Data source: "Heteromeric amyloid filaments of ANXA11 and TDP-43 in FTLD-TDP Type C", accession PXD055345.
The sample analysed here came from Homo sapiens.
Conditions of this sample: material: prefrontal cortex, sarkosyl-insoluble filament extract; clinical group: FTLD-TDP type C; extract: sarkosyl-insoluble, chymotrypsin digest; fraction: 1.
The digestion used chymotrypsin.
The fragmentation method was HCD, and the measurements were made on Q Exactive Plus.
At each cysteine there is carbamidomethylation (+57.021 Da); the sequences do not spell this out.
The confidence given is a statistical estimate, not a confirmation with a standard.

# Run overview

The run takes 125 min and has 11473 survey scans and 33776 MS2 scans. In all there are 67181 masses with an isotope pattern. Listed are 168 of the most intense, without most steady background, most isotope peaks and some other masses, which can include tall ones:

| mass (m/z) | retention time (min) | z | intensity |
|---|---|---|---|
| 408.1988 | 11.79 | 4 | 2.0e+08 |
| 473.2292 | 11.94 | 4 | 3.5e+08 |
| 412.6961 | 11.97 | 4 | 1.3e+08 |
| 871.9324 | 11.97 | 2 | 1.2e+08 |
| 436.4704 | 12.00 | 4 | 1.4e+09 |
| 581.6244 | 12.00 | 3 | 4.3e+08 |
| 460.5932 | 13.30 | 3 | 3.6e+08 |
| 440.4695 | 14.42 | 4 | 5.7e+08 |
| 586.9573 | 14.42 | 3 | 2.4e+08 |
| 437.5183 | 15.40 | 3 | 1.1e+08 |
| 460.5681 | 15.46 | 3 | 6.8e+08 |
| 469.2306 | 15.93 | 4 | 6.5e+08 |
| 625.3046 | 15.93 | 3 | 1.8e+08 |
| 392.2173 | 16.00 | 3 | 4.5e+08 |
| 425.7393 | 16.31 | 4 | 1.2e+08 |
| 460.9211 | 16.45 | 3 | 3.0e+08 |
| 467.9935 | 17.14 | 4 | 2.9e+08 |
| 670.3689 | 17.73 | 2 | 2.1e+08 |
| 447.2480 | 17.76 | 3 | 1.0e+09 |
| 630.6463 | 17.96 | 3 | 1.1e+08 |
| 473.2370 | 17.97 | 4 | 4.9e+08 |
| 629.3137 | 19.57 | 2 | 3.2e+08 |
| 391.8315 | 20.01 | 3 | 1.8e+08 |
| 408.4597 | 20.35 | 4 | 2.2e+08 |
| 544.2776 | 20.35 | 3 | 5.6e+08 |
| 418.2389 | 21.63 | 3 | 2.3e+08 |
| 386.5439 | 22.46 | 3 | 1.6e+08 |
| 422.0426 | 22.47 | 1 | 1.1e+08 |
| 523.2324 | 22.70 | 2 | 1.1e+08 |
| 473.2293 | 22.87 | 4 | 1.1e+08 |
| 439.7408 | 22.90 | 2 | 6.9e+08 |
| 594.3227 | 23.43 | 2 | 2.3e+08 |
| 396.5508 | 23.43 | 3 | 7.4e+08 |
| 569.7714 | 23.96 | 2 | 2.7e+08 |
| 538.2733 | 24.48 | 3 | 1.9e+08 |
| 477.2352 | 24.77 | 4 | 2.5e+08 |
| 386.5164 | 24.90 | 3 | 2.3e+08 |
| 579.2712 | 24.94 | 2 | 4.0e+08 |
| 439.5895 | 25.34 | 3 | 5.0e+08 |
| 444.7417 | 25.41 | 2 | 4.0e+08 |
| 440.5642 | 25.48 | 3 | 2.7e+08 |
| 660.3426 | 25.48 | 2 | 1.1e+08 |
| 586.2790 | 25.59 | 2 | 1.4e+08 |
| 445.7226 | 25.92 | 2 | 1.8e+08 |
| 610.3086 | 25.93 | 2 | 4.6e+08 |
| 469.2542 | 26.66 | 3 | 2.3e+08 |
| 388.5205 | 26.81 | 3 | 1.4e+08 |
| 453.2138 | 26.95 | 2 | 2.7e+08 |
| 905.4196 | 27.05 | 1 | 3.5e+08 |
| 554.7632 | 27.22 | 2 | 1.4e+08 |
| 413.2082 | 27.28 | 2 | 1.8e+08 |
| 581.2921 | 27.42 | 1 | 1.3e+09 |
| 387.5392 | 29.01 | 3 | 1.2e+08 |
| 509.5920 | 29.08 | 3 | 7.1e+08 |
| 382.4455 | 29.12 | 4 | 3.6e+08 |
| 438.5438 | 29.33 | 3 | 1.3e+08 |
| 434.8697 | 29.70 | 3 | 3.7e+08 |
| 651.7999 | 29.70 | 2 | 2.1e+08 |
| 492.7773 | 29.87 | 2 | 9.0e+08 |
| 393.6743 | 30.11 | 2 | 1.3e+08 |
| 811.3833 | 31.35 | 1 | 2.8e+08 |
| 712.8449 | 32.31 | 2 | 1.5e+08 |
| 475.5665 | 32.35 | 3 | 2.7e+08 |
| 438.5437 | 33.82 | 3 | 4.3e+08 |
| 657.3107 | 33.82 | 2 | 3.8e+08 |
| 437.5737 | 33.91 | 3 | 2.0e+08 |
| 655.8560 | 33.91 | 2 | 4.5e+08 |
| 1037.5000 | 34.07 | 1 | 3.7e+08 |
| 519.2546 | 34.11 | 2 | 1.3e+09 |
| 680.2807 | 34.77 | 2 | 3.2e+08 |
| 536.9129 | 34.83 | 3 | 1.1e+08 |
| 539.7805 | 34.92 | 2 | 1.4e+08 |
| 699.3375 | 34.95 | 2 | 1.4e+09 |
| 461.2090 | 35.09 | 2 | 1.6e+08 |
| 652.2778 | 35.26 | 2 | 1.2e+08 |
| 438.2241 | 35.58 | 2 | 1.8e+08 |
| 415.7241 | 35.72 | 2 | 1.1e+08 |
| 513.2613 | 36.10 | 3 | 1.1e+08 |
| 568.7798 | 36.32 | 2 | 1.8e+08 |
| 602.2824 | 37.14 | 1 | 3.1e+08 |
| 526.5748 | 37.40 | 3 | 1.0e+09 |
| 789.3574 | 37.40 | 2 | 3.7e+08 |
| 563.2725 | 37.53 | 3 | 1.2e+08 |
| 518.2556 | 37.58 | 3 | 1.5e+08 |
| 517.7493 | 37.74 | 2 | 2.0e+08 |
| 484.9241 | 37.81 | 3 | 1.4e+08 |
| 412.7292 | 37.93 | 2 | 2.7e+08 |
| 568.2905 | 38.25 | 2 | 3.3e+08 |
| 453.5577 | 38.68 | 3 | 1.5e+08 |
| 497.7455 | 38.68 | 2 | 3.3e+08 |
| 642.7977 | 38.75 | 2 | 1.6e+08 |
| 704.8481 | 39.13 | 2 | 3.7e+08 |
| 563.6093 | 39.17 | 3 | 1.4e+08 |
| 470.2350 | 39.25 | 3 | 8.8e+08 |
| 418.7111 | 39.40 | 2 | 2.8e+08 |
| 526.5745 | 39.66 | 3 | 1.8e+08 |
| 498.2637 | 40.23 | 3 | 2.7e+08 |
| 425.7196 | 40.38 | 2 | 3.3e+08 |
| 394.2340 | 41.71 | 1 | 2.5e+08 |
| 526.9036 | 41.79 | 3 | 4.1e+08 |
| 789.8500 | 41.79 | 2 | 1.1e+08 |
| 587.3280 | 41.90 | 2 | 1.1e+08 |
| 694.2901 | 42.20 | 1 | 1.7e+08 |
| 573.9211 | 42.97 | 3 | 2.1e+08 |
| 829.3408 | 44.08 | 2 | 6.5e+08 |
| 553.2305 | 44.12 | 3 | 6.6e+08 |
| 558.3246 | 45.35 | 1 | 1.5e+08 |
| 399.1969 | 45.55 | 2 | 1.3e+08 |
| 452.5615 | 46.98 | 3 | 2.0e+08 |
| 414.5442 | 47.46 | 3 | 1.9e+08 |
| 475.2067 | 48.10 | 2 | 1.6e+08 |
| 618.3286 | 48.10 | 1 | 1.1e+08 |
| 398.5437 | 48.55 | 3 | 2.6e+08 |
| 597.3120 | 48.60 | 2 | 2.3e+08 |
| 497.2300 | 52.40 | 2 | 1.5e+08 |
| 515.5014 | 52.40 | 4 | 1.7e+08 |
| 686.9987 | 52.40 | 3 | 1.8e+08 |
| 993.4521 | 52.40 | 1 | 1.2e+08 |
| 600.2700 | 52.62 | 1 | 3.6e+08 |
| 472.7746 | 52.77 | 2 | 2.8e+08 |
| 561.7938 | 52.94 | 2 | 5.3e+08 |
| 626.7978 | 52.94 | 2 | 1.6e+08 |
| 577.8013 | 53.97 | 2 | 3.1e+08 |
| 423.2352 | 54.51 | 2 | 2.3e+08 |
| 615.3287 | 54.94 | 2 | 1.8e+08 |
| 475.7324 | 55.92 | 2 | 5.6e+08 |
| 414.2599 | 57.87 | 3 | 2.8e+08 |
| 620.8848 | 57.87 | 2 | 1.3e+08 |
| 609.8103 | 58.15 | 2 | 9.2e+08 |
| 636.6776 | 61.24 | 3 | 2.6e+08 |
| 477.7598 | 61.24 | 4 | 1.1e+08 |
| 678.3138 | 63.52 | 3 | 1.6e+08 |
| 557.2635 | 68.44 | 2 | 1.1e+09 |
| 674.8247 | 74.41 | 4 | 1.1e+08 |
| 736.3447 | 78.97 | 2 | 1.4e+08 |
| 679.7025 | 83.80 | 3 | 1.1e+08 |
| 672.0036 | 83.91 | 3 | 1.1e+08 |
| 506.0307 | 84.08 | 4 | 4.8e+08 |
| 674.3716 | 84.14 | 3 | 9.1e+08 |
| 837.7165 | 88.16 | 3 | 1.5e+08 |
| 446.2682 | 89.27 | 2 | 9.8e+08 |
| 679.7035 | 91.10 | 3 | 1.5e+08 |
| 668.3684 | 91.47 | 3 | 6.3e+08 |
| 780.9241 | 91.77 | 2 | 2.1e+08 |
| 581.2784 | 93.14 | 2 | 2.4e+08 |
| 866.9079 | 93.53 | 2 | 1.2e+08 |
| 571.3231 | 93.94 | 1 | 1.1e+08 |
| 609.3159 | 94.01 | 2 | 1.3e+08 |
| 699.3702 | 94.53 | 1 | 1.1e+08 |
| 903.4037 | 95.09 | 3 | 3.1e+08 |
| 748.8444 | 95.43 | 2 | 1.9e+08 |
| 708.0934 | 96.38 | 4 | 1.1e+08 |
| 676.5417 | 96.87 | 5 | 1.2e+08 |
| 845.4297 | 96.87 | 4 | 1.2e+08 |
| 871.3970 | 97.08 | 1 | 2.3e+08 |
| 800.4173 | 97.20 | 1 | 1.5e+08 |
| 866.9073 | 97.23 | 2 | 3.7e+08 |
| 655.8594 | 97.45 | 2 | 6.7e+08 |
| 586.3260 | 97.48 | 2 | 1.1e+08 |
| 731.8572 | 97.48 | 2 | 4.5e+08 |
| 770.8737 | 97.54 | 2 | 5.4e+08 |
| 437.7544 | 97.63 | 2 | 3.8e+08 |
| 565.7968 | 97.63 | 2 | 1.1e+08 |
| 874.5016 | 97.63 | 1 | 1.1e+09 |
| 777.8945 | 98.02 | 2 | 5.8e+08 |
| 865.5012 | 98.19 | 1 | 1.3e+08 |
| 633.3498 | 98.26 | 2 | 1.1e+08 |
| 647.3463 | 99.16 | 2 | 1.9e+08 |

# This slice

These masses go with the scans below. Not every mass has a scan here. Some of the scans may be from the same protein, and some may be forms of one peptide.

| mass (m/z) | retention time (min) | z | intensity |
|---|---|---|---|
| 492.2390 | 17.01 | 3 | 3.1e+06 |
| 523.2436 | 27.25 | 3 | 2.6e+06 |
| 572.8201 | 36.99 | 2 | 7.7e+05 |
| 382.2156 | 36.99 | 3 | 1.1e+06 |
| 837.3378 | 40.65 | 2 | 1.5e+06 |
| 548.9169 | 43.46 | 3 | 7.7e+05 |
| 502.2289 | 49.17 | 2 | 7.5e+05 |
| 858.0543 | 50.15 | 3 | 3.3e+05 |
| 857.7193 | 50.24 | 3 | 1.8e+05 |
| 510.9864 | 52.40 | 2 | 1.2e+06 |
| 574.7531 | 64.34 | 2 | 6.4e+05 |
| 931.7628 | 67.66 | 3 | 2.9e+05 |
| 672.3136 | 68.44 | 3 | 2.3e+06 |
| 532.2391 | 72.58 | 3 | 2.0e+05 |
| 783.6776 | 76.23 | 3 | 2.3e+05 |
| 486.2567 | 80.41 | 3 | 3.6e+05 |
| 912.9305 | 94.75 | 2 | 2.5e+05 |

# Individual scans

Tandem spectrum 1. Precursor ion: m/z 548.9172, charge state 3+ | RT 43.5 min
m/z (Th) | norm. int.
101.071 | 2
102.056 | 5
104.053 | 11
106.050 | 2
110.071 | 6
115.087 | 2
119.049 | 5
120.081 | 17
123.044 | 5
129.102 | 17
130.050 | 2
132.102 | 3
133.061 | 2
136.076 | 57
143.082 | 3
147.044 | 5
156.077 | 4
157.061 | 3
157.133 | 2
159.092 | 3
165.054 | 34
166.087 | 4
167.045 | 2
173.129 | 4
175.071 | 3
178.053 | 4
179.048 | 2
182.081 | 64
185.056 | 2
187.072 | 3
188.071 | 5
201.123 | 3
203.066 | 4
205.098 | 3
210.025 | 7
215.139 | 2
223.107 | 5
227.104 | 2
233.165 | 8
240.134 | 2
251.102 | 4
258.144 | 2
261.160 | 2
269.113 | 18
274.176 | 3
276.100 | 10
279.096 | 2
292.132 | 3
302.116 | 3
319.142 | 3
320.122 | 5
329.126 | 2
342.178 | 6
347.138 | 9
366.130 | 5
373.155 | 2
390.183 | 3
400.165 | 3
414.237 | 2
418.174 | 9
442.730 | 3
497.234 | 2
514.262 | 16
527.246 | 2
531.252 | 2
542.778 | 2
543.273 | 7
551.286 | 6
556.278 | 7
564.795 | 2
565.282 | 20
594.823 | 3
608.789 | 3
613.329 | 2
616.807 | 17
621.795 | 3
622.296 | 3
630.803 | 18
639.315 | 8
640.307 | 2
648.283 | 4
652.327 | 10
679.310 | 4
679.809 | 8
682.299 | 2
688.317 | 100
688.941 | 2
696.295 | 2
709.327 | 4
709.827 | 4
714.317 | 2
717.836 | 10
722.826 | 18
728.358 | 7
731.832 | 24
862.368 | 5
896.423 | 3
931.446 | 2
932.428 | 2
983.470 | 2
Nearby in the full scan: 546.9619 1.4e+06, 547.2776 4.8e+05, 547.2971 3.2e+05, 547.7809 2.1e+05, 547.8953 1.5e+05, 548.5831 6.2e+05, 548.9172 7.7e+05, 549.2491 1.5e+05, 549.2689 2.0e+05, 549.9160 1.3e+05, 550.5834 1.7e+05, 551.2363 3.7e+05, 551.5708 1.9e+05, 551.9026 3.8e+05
Possible identities: {"REIDVDRSGTMN[Deamidated]SY picked at isotope +1": 0.90}
Fragment assignments:
688.317: b12++
182.081: y1
136.076: Imm-Y
731.832: b13++
565.282: b10++
630.803: b11++
722.826: b13-H2O++
269.113: y2
514.262: b4
104.053: Imm-M
679.809: b12-H2O++ 13C
728.358: b6
556.278: b10-H2O++
102.056: Imm-E
366.130: y3-H2O
679.310: b12-H2O++
251.102: y2-H2O
203.066: N[Deamidated]S internal
442.730: b7++
175.071: N[Deamidated]S-CO internal
622.296: b11-NH3++
621.795: b11-H2O++
497.234: b4-NH3
185.056: N[Deamidated]S-H2O internal
613.329: b5

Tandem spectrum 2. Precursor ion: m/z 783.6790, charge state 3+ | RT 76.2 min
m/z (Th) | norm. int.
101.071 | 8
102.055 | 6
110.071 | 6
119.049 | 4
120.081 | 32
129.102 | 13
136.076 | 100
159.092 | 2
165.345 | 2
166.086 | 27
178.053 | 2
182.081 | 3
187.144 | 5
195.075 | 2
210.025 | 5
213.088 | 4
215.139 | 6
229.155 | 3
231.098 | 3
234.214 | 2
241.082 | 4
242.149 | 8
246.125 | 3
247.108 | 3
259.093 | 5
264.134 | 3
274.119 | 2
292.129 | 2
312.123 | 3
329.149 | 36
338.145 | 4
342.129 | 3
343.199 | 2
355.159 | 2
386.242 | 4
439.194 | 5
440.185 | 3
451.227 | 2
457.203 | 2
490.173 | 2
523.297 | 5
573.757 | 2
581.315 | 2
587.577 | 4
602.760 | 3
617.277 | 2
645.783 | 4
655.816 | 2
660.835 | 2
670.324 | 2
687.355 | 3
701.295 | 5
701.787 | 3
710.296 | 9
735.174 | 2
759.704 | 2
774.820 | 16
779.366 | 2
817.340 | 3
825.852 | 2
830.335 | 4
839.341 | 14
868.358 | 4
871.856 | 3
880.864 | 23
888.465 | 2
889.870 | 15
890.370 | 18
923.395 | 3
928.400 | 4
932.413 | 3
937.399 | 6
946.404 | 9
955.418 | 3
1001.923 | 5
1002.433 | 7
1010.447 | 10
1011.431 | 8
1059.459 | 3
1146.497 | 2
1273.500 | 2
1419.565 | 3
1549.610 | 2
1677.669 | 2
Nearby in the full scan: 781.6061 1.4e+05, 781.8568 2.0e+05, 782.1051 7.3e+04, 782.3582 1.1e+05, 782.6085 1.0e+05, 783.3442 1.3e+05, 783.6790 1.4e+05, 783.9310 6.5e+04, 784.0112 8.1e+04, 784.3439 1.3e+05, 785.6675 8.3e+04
Possible identities: {"KSAVHYDEESGSEEETLQYF picked at isotope +1": 0.99}
Fragment assignments:
136.076: Imm-Y
329.149: y2
120.081: Imm-F
166.086: y1
880.864: b16-H2O++
890.370: b16++ 13C
774.820: b14++
889.870: b16++
839.341: b15++
1010.447: b18++
946.404: b17++
710.296: b13++
101.071: Imm-Q
242.149: LQ internal
1002.433: b18-NH3++ 13C
937.399: b17-H2O++
102.055: Imm-E
110.071: Imm-H
215.139: TL internal
523.297: b5
187.144: TL-CO internal
439.194: y3-H2O
259.093: EE internal
701.295: b13-H2O++
1001.923: b18-NH3++
386.242: b4
241.082: EE-H2O internal
830.335: b15-H2O++
645.783: b12++
1059.459: b9
231.098: ET internal
440.185: y3-NH3
264.134: QY-CO internal
701.787: b13-NH3++
457.203: y3
1146.497: b10
573.757: b10++
1273.500: b12-NH3
292.129: QY internal
1677.669: b15

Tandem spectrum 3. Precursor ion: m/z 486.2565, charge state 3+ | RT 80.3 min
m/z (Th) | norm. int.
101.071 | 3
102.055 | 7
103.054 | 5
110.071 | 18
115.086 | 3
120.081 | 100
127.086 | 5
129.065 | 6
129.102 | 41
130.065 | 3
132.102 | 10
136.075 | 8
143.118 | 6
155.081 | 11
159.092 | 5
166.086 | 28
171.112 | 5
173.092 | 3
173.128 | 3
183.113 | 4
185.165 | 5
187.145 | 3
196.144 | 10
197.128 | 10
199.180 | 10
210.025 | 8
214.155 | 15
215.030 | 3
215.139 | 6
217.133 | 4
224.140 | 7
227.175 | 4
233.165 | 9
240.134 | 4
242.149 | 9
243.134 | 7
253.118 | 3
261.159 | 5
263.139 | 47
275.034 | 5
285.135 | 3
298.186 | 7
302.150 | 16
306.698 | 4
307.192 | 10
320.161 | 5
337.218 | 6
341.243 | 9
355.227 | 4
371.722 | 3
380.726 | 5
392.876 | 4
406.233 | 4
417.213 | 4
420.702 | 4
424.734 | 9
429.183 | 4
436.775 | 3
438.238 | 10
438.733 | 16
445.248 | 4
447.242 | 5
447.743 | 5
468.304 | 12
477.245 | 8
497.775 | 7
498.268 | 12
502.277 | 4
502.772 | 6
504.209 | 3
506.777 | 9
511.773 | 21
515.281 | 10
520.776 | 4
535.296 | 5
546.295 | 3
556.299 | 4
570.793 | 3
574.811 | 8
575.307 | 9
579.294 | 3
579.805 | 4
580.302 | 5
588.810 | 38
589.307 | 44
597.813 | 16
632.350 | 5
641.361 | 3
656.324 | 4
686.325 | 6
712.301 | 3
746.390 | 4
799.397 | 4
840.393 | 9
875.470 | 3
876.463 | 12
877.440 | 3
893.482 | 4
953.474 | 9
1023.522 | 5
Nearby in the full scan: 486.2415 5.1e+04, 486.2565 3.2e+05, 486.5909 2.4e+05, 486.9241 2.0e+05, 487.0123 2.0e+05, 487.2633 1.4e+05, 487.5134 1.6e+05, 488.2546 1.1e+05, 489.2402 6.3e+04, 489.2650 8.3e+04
Possible identities: {"QILKEGSHFPGPF": 0.99}
Fragment assignments:
120.081: Imm-F
263.139: y2
589.307: b11-NH3++
588.810: b11-H2O++
166.086: y1
511.773: b9-H2O++
110.071: Imm-H
597.813: b11++
302.150: y3-H2O
438.733: b8-NH3++
214.155: a2
876.463: b8-NH3
155.081: PG internal
199.180: IL-CO internal
438.238: b8-H2O++
233.165: b4-H2O++
242.149: b2
102.055: Imm-E
224.140: b2-H2O
337.218: b3-H2O
320.161: y3
1023.522: b9-NH3
127.086: PG-CO internal
447.242: b8++
447.743: b8++ 13C
417.213: y4
520.776: b9++
227.175: IL internal
355.227: b3
893.482: b8
101.071: a1
875.470: b8-H2O
285.135: HF internal

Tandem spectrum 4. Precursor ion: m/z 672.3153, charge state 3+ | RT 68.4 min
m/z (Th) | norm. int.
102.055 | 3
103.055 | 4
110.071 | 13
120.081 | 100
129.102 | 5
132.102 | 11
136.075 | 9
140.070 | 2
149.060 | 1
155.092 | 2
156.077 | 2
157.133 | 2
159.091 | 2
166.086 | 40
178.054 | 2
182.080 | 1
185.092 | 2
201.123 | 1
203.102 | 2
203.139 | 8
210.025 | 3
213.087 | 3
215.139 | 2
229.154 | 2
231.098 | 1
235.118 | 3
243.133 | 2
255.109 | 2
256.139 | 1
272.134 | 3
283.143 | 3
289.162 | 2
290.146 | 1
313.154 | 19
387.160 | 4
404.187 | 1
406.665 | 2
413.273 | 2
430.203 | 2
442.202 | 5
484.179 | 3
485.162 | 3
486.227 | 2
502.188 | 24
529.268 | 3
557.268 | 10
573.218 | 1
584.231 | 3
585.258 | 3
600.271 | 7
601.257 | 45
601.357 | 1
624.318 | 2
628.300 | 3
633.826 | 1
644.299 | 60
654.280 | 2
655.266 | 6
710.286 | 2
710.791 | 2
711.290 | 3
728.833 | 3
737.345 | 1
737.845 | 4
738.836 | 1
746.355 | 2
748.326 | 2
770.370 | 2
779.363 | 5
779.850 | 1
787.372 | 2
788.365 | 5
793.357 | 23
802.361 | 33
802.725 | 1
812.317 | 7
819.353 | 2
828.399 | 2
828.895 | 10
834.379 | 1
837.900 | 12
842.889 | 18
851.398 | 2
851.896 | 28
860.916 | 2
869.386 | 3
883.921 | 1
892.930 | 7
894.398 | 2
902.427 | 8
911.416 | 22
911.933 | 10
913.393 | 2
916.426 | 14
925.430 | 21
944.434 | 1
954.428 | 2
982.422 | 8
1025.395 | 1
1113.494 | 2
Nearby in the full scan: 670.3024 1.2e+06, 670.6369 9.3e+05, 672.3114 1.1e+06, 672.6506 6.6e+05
Possible identities: {"ETETARTPSSREEEVFF": 0.90}
Fragment assignments:
120.081: Imm-F
166.086: y1
802.361: b14++
851.896: b15++
793.357: b14-H2O++
925.430: b16++
313.154: y2
842.889: b15-H2O++
916.426: b16-H2O++
557.268: PSSRE internal
892.930: y15++
737.845: b13++
728.833: b13-H2O++
102.055: a1
213.087: b2-H2O
185.092: PS internal
828.399: y14++
203.102: a2
883.921: y15-H2O++
231.098: b2

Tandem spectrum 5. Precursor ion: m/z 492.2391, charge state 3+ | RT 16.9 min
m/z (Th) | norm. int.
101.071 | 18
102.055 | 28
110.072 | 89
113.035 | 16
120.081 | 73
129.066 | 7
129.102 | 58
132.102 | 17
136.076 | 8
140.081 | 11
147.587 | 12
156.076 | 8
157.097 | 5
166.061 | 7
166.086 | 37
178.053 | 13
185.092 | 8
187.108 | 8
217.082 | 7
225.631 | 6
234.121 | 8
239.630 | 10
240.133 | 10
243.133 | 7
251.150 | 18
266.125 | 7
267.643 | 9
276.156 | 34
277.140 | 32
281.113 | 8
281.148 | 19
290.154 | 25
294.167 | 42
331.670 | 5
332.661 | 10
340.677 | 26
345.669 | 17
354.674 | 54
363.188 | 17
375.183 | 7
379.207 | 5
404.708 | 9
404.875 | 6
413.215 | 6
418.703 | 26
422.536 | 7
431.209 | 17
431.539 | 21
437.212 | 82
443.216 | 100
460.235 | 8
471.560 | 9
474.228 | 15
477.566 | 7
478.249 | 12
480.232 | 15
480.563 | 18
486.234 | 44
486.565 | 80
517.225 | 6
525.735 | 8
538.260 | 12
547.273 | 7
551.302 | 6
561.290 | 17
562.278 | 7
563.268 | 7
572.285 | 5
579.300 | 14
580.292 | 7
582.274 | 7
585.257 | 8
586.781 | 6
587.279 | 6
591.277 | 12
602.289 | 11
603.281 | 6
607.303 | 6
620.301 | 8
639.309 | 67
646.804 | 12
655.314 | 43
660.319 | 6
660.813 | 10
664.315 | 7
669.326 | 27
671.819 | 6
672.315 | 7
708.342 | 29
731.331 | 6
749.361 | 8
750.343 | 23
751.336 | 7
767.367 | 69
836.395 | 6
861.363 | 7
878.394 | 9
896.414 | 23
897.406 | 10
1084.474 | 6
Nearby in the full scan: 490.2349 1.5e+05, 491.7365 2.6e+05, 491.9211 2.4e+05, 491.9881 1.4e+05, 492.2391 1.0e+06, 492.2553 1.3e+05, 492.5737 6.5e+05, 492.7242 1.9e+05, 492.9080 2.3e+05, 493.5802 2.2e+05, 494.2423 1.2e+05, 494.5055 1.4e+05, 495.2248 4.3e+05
Possible identities: {"HRPSTEQTRTDF": 0.99}
Fragment assignments:
110.072: Imm-H
486.565: prec-NH3+++
120.081: Imm-F
767.367: y6
639.309: y5
354.674: b6++
486.234: prec-H2O+++
655.314: b11++
294.167: b2
166.086: y1
276.156: b2-H2O
277.140: b2-NH3
708.342: b6
102.055: Imm-E
669.326: y11++
418.703: b7++
290.154: b5++
750.343: y6-NH3
896.414: y7
281.148: b5-H2O++
101.071: Imm-Q
561.290: b5-H2O
345.669: b6-H2O++
474.228: TRTD internal
579.300: b5
646.804: b11-NH3++
147.587: b2++
478.249: b4
538.260: y4
591.277: y10++
660.813: y11-NH3++
239.630: b4++
878.394: y7-H2O
281.113: y2
749.361: y6-H2O
185.092: PS internal
187.108: b3-H2O++
217.082: TD internal
582.274: y10-H2O++
375.183: y6-H2O++
562.278: b5-NH3
547.273: b9++
660.319: y11-H2O++
551.302: a5
836.395: b7
157.097: PS-CO internal

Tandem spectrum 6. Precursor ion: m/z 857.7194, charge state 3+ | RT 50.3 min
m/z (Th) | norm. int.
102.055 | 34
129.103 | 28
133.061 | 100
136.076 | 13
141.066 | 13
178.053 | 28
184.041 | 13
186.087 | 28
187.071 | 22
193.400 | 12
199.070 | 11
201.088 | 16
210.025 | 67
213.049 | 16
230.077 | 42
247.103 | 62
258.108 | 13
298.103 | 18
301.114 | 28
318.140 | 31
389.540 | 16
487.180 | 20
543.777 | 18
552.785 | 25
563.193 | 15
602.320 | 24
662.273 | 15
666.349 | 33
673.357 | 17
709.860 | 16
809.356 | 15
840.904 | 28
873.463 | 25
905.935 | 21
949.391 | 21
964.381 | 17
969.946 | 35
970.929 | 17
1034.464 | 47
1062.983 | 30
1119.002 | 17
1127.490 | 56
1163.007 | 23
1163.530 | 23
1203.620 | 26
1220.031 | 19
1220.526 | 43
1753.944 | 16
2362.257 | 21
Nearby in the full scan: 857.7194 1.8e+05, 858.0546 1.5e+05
Possible identities: {"SRKVSDVTSSGVQSFDEEEGEANN": 0.99}
Fragment assignments:
133.061: y1
247.103: y2
1127.490: b21++
1034.464: b19++
1220.526: b23++ 13C
230.077: y2-NH3
969.946: b18++
102.055: Imm-E
666.349: b13++
318.140: y3
1062.983: b20++
301.114: y3-NH3
186.087: AN internal
840.904: b16++
1203.620: b12
552.785: b11++
873.463: b8
602.320: b12++
1163.007: b22++
187.071: EG internal
487.180: y5-NH3
1220.031: b23++
543.777: b11-H2O++
673.357: b6
1119.002: b21-NH3++
709.860: b14++
258.108: GEA internal

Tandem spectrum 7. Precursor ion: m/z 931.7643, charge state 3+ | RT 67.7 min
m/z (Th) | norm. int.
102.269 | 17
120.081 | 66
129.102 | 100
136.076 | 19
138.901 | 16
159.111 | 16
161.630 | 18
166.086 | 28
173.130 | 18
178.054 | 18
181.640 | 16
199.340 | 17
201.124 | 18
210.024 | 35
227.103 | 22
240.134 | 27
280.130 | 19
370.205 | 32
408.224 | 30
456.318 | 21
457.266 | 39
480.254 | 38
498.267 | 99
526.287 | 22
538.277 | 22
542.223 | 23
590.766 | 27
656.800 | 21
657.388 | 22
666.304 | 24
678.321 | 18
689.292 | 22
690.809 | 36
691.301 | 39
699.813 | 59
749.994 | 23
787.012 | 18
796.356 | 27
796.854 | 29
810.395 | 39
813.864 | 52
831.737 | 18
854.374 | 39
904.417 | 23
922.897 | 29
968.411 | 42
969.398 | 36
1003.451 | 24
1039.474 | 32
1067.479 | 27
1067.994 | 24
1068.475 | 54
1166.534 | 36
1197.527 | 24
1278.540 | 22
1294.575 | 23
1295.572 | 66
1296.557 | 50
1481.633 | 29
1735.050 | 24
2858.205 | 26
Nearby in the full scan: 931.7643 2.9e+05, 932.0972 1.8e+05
Possible identities: {"SGPKQPSQNDSANSVEVVNGMEEKNF picked at isotope +1": 0.98}
Fragment assignments:
498.267: b5
120.081: Imm-F
1295.572: y11
699.813: b14++
1068.475: y9 13C
813.864: b16++
968.411: y8
810.395: b8
854.374: y7
691.301: b14-NH3++
480.254: b5-H2O
1166.534: y10
690.809: b14-H2O++
370.205: b4
1039.474: b10
408.224: y3
166.086: y1
1067.479: y9
590.766: b12-NH3++
666.304: y5
1197.527: b12
1294.575: b13-NH3
904.417: b18-NH3++
280.130: y2

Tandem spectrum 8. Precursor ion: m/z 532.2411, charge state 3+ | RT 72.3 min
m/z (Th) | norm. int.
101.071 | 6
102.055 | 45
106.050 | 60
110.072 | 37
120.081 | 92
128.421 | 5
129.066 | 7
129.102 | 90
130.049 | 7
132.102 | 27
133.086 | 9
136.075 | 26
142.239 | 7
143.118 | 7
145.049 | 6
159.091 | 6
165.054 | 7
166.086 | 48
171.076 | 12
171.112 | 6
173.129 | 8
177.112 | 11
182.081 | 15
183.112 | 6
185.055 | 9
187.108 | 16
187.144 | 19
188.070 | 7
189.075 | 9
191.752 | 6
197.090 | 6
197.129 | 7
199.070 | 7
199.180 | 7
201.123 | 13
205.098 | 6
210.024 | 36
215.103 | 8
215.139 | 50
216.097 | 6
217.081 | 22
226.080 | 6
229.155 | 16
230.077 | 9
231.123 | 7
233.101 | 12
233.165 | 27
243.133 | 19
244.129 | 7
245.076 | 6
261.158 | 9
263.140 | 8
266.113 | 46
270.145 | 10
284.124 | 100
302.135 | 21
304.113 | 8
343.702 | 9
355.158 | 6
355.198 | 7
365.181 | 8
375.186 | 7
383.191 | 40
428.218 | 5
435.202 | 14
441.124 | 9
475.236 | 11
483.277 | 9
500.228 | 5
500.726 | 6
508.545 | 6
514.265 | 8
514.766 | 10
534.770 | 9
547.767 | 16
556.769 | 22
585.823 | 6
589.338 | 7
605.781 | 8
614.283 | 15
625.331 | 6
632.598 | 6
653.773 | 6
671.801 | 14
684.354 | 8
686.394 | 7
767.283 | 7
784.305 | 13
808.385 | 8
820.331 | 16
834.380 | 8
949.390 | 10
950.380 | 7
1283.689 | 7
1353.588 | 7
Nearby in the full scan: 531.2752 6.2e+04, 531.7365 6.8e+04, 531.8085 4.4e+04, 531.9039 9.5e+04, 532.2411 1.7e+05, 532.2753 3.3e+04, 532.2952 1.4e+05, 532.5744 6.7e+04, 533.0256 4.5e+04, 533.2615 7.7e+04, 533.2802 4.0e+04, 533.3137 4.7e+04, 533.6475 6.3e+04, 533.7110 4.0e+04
Possible identities: no confident match

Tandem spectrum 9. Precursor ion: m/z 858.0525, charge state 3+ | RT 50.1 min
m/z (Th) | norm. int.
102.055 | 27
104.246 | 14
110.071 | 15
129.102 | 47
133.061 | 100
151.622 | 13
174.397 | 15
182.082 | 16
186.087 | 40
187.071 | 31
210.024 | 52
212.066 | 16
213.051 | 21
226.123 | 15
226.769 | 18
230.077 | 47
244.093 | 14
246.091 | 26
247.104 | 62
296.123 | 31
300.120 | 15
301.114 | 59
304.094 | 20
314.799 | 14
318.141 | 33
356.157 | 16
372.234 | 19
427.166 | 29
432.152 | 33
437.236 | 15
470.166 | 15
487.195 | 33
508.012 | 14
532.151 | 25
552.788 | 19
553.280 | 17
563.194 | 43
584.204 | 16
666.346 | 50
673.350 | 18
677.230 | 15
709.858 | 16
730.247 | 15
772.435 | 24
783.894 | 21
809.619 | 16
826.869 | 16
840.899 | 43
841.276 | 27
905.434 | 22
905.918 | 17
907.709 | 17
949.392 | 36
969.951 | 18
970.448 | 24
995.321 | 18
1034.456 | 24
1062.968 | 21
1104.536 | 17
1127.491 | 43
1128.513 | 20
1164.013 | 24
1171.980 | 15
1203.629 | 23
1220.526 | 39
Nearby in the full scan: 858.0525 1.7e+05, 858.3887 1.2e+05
Possible identities: {"SRKVSDVTSSGVQSFDEEEGEANN picked at isotope +1": 0.99}
Fragment assignments:
133.061: y1
247.104: y2
301.114: y3-NH3
666.346: b13++
230.077: y2-NH3
840.899: b16++
1127.491: b21++
318.141: y3
102.055: Imm-E
1034.456: b19++
970.448: b18++ 13C
772.435: b7
1203.629: b12
905.434: b17++
1062.968: b20++
372.234: b3
552.788: b11++
673.350: b6
969.951: b18++
709.858: b14++
437.236: b8++

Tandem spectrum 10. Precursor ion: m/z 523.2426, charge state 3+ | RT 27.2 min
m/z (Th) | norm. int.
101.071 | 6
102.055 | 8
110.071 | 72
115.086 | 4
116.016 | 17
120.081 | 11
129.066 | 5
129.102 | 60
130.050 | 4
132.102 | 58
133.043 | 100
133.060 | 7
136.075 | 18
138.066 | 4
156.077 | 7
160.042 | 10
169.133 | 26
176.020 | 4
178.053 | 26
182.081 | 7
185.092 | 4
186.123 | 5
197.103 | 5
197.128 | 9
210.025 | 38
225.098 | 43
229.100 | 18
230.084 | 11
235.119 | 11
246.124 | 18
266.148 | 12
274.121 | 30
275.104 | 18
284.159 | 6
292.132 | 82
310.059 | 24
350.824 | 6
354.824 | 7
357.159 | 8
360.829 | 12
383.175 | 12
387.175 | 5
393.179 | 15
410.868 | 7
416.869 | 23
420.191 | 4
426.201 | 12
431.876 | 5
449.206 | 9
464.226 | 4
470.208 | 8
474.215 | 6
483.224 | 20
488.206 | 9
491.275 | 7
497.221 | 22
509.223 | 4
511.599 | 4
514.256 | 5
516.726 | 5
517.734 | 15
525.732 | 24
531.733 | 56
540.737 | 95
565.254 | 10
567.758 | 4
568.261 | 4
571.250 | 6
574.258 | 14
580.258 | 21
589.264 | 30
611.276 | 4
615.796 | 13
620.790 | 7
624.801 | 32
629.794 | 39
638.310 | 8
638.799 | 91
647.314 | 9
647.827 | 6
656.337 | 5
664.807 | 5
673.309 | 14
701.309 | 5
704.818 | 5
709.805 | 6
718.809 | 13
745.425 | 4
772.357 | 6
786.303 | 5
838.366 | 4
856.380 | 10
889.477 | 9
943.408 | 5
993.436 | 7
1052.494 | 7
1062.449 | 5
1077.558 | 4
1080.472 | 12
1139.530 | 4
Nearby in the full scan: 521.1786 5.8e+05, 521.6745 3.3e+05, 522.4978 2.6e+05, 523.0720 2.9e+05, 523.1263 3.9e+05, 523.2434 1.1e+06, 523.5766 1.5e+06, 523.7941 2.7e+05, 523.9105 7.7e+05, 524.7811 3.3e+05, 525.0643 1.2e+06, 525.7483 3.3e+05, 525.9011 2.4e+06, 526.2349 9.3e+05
Possible identities: {"HSKEETGSHSPVCL": 0.99}
Fragment assignments:
133.043: Imm-C(cam)
540.737: b10++
638.799: b12++
292.132: y2
110.071: Imm-H
132.102: y1
531.733: b10-H2O++
225.098: b2
629.794: b12-H2O++
274.121: y2-H2O
589.264: b11++
169.133: PV-CO internal
497.221: b9++
580.258: b11-H2O++
718.809: b13++
1080.472: b10
266.148: SPV-H2O internal
856.380: b8
197.128: PV internal
102.055: Imm-E
357.159: PVC internal
993.436: b9
284.159: SPV internal
474.215: SKEE internal
709.805: b13-H2O++
1062.449: b10-H2O
197.103: a2
838.366: b8-H2O
464.226: b4-H2O
611.276: b5
185.092: SP internal

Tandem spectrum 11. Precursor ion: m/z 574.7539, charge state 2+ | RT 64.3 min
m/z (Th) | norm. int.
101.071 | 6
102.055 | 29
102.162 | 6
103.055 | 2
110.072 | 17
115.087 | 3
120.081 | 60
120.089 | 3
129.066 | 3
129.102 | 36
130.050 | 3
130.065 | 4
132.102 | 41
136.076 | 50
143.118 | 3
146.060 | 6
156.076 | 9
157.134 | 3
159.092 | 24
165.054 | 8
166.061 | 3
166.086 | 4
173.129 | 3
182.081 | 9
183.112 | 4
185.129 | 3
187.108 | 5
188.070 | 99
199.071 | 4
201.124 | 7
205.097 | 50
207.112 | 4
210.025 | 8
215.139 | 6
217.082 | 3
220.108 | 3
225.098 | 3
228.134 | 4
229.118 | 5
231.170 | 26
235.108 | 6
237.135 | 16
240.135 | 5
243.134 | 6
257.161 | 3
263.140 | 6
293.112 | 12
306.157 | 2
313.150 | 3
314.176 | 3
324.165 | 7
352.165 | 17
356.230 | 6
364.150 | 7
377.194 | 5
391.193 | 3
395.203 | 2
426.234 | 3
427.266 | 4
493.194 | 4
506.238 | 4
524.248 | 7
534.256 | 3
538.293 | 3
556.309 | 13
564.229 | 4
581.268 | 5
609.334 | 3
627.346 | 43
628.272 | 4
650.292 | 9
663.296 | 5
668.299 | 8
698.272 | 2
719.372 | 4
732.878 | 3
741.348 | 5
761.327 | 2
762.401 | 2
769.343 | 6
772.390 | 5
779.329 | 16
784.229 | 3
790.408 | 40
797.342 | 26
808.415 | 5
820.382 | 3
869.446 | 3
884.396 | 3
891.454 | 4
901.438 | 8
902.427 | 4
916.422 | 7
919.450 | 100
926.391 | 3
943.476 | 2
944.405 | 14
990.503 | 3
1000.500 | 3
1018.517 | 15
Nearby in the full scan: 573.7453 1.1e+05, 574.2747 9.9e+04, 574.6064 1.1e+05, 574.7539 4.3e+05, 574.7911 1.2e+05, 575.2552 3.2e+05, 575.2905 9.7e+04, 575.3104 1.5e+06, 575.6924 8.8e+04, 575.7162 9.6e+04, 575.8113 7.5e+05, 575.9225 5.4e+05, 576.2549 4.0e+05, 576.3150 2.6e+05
Possible identities: {"VHSAEGSEFW": 0.99}
Fragment assignments:
120.081: Imm-F
205.097: y1
102.055: Imm-E
797.342: b8
159.092: Imm-W
110.072: Imm-H
352.165: y2
779.329: b8-H2O
237.135: b2
944.405: b9
650.292: b7-H2O
668.299: b7
524.248: b5
324.165: b3
364.150: SEF internal
769.343: a8
581.268: b6
377.194: b4-H2O
506.238: b5-H2O
926.391: b9-H2O
395.203: b4
306.157: b3-H2O
Likely also present: KQVAEAYEVL/2 at m/z 575.31, with y1 132.102, y2 231.170, b2 257.161, b3 356.230, b4 427.266, b5 556.309, b6 627.346, b7 790.408, b8 919.450, b9 1018.517

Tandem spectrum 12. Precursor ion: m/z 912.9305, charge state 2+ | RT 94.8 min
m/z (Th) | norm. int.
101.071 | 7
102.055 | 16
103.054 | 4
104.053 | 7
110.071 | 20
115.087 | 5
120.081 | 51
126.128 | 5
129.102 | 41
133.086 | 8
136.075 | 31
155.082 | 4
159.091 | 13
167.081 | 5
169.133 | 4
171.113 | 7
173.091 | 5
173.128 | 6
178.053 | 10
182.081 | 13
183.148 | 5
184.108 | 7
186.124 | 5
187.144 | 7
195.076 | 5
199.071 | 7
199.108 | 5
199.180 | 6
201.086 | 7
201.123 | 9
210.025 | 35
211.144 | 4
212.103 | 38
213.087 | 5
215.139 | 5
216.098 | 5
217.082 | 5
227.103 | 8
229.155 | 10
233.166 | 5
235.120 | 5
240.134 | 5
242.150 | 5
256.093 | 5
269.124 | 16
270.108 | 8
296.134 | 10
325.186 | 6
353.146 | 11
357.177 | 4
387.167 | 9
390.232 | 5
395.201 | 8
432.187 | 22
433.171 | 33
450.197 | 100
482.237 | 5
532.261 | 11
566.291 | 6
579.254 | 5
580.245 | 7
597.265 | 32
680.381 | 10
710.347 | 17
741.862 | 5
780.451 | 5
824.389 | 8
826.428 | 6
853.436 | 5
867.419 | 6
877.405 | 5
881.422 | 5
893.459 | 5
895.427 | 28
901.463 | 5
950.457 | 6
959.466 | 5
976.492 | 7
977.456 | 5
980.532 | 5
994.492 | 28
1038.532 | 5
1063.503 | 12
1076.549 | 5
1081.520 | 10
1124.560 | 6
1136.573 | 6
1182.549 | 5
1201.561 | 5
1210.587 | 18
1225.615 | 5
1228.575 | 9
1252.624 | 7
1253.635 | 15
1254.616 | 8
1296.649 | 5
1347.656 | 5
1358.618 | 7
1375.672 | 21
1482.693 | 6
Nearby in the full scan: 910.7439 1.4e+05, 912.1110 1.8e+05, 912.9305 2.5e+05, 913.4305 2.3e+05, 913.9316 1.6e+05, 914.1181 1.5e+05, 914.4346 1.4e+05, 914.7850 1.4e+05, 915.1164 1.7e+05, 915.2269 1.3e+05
Possible identities: {"TGHVSDINAVSFFPNGY": 0.99}
Fragment assignments:
450.197: y4
120.081: Imm-F
212.103: PN internal
433.171: y4-NH3
597.265: b6
136.075: Imm-Y
994.492: b10
895.427: b9
432.187: y4-H2O
1375.672: b13
110.071: Imm-H
1210.587: b12-H2O
710.347: b7
269.124: PNG internal
182.081: y1
1063.503: b11-H2O
353.146: y3
532.261: b11-H2O++
296.134: b3
1081.520: b11
1228.575: b12
824.389: b8
395.201: b4
976.492: b10-H2O
184.108: PN-CO internal
580.245: y5-NH3
1358.618: b13-NH3
171.113: AV internal
977.456: b10-NH3
579.254: b6-H2O
877.405: b9-H2O
482.237: b5

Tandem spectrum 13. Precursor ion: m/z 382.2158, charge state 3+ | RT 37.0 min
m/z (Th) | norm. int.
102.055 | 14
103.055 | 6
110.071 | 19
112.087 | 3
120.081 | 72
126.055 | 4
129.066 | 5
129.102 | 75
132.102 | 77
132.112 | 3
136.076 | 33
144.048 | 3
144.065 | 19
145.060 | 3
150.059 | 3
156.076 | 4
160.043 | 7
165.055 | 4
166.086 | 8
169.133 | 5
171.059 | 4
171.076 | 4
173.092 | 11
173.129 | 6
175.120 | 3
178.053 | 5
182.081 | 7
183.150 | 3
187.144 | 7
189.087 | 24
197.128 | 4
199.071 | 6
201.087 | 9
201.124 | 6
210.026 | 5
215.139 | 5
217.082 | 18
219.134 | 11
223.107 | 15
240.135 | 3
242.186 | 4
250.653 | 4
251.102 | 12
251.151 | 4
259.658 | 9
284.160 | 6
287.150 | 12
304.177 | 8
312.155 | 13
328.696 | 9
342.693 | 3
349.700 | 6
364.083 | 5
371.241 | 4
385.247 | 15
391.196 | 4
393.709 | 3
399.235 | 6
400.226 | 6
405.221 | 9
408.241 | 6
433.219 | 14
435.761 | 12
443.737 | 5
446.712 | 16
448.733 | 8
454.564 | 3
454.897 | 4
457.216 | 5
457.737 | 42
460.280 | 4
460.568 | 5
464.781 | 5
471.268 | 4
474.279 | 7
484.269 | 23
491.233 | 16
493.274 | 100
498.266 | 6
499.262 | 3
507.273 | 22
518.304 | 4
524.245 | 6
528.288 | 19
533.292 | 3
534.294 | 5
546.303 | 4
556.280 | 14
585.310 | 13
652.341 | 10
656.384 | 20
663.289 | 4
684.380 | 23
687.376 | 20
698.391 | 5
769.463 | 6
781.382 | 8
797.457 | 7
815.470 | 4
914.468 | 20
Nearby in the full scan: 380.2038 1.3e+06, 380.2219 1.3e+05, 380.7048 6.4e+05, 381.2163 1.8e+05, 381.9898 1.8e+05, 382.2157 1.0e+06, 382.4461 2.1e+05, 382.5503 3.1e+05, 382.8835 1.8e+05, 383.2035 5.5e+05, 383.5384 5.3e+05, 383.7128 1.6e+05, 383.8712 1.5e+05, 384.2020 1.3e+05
Possible identities: {"DTLKGDRAGVL": 0.95}
Fragment assignments:
132.102: y1
457.737: b9++
189.087: a2
507.273: b10++
914.468: b9
687.376: y7
217.082: b2
312.155: b3-H2O
448.733: b9-H2O++
797.457: y8-H2O
199.071: b2-H2O
498.266: b10-H2O++
408.241: y8++
399.235: y8-H2O++
464.781: y9++
815.470: y8
393.709: b7++
112.087: Imm-R-NH3

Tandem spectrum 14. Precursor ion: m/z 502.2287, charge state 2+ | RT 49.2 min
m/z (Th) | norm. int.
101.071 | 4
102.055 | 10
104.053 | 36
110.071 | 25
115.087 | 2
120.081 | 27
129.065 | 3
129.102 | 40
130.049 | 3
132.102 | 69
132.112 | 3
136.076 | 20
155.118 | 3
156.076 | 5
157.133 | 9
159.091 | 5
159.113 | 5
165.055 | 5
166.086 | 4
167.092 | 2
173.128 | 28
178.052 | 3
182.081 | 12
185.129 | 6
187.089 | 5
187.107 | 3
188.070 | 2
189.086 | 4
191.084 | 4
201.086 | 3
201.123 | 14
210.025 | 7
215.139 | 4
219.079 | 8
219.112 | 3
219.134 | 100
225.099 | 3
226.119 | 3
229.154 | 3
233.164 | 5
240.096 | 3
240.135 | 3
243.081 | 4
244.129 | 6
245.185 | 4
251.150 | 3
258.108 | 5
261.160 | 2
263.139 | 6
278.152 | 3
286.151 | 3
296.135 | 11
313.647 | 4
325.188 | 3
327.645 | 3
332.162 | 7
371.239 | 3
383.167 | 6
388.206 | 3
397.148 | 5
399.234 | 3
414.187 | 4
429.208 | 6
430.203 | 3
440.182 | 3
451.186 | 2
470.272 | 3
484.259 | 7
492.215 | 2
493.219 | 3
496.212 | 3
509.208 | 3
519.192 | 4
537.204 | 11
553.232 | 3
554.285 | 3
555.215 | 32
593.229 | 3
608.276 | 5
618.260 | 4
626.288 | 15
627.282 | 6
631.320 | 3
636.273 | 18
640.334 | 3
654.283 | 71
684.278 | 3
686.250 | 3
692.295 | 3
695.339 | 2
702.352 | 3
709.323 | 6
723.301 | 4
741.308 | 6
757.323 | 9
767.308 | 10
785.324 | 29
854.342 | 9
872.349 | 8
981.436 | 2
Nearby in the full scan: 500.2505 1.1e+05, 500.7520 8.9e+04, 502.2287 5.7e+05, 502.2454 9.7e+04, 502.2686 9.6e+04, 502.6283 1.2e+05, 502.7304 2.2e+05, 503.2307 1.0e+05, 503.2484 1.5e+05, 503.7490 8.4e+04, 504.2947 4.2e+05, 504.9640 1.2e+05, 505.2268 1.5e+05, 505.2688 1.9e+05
Possible identities: {"TGHSGDVMSL": 0.99}
Fragment assignments:
219.134: y2
654.283: b7
132.102: y1
104.053: Imm-M
555.215: b6
785.324: b8
110.071: Imm-H
636.273: b7-H2O
626.288: a7
201.123: y2-H2O
537.204: b6-H2O
296.135: b3
767.308: b8-H2O
854.342: b9-H2O
757.323: a8
872.349: b9
219.079: MS internal
332.162: y3-H2O
383.167: b4
397.148: HSGD internal
414.187: y8-H2O++
191.084: MS-CO internal
493.219: prec-H2O++
225.099: HS internal
327.645: b7++

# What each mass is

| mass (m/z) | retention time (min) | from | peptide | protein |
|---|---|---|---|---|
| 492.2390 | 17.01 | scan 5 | HRPSTEQTRTDF | FAM131B |
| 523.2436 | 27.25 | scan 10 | HSKEETGSHSPVCL | ATG2B |
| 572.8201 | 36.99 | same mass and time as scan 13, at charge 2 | DTLKGDRAGVL | GNB4 |
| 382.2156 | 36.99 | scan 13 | DTLKGDRAGVL | GNB4 |
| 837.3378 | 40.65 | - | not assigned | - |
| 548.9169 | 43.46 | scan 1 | REIDVDRSGTMN[Deamidated]SY picked at isotope +1 | CAPN2 |
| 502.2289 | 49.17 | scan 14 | TGHSGDVMSL | GNB4 |
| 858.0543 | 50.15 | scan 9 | SRKVSDVTSSGVQSFDEEEGEANN picked at isotope +1 | FAM131B |
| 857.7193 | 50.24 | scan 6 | SRKVSDVTSSGVQSFDEEEGEANN | FAM131B |
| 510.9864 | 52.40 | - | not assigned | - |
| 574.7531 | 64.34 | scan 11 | VHSAEGSEFW | CAPN2 |
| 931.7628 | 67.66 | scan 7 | SGPKQPSQNDSANSVEVVNGMEEKNF picked at isotope +1 | ATG2B |
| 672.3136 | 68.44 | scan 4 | ETETARTPSSREEEVFF | ATG2B |
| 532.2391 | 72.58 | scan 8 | not assigned | - |
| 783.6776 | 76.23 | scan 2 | KSAVHYDEESGSEEETLQYF picked at isotope +1 | ATG2B |
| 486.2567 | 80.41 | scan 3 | QILKEGSHFPGPF | IFI16 |
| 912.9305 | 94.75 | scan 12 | TGHVSDINAVSFFPNGY | GNB4 |

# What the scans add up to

- Scans 1 and 11: 2 peptides of Calpain-2 catalytic subunit (CAPN2, P17655). These scans cover residues 168-177 and 612-625 of its 700 residues.
- Scans 2, 4, 7 and 10: 4 peptides of Autophagy-related protein 2 homolog B (ATG2B, Q96BY7). These scans cover residues 392-408, 632-645, 1007-1026 and 1769-1794 of its 2078 residues.
- Scans 5, 6 and 9: 2 peptides of Protein FAM131B (FAM131B, Q86XD5). These scans cover residues 13-24 and 309-332 of its 332 residues.
- Scans 12, 13 and 14: 3 peptides of Guanine nucleotide-binding protein subunit beta-4 (GNB4, Q9HAV0). These scans cover residues 181-190, 223-239 and 298-308 of its 340 residues.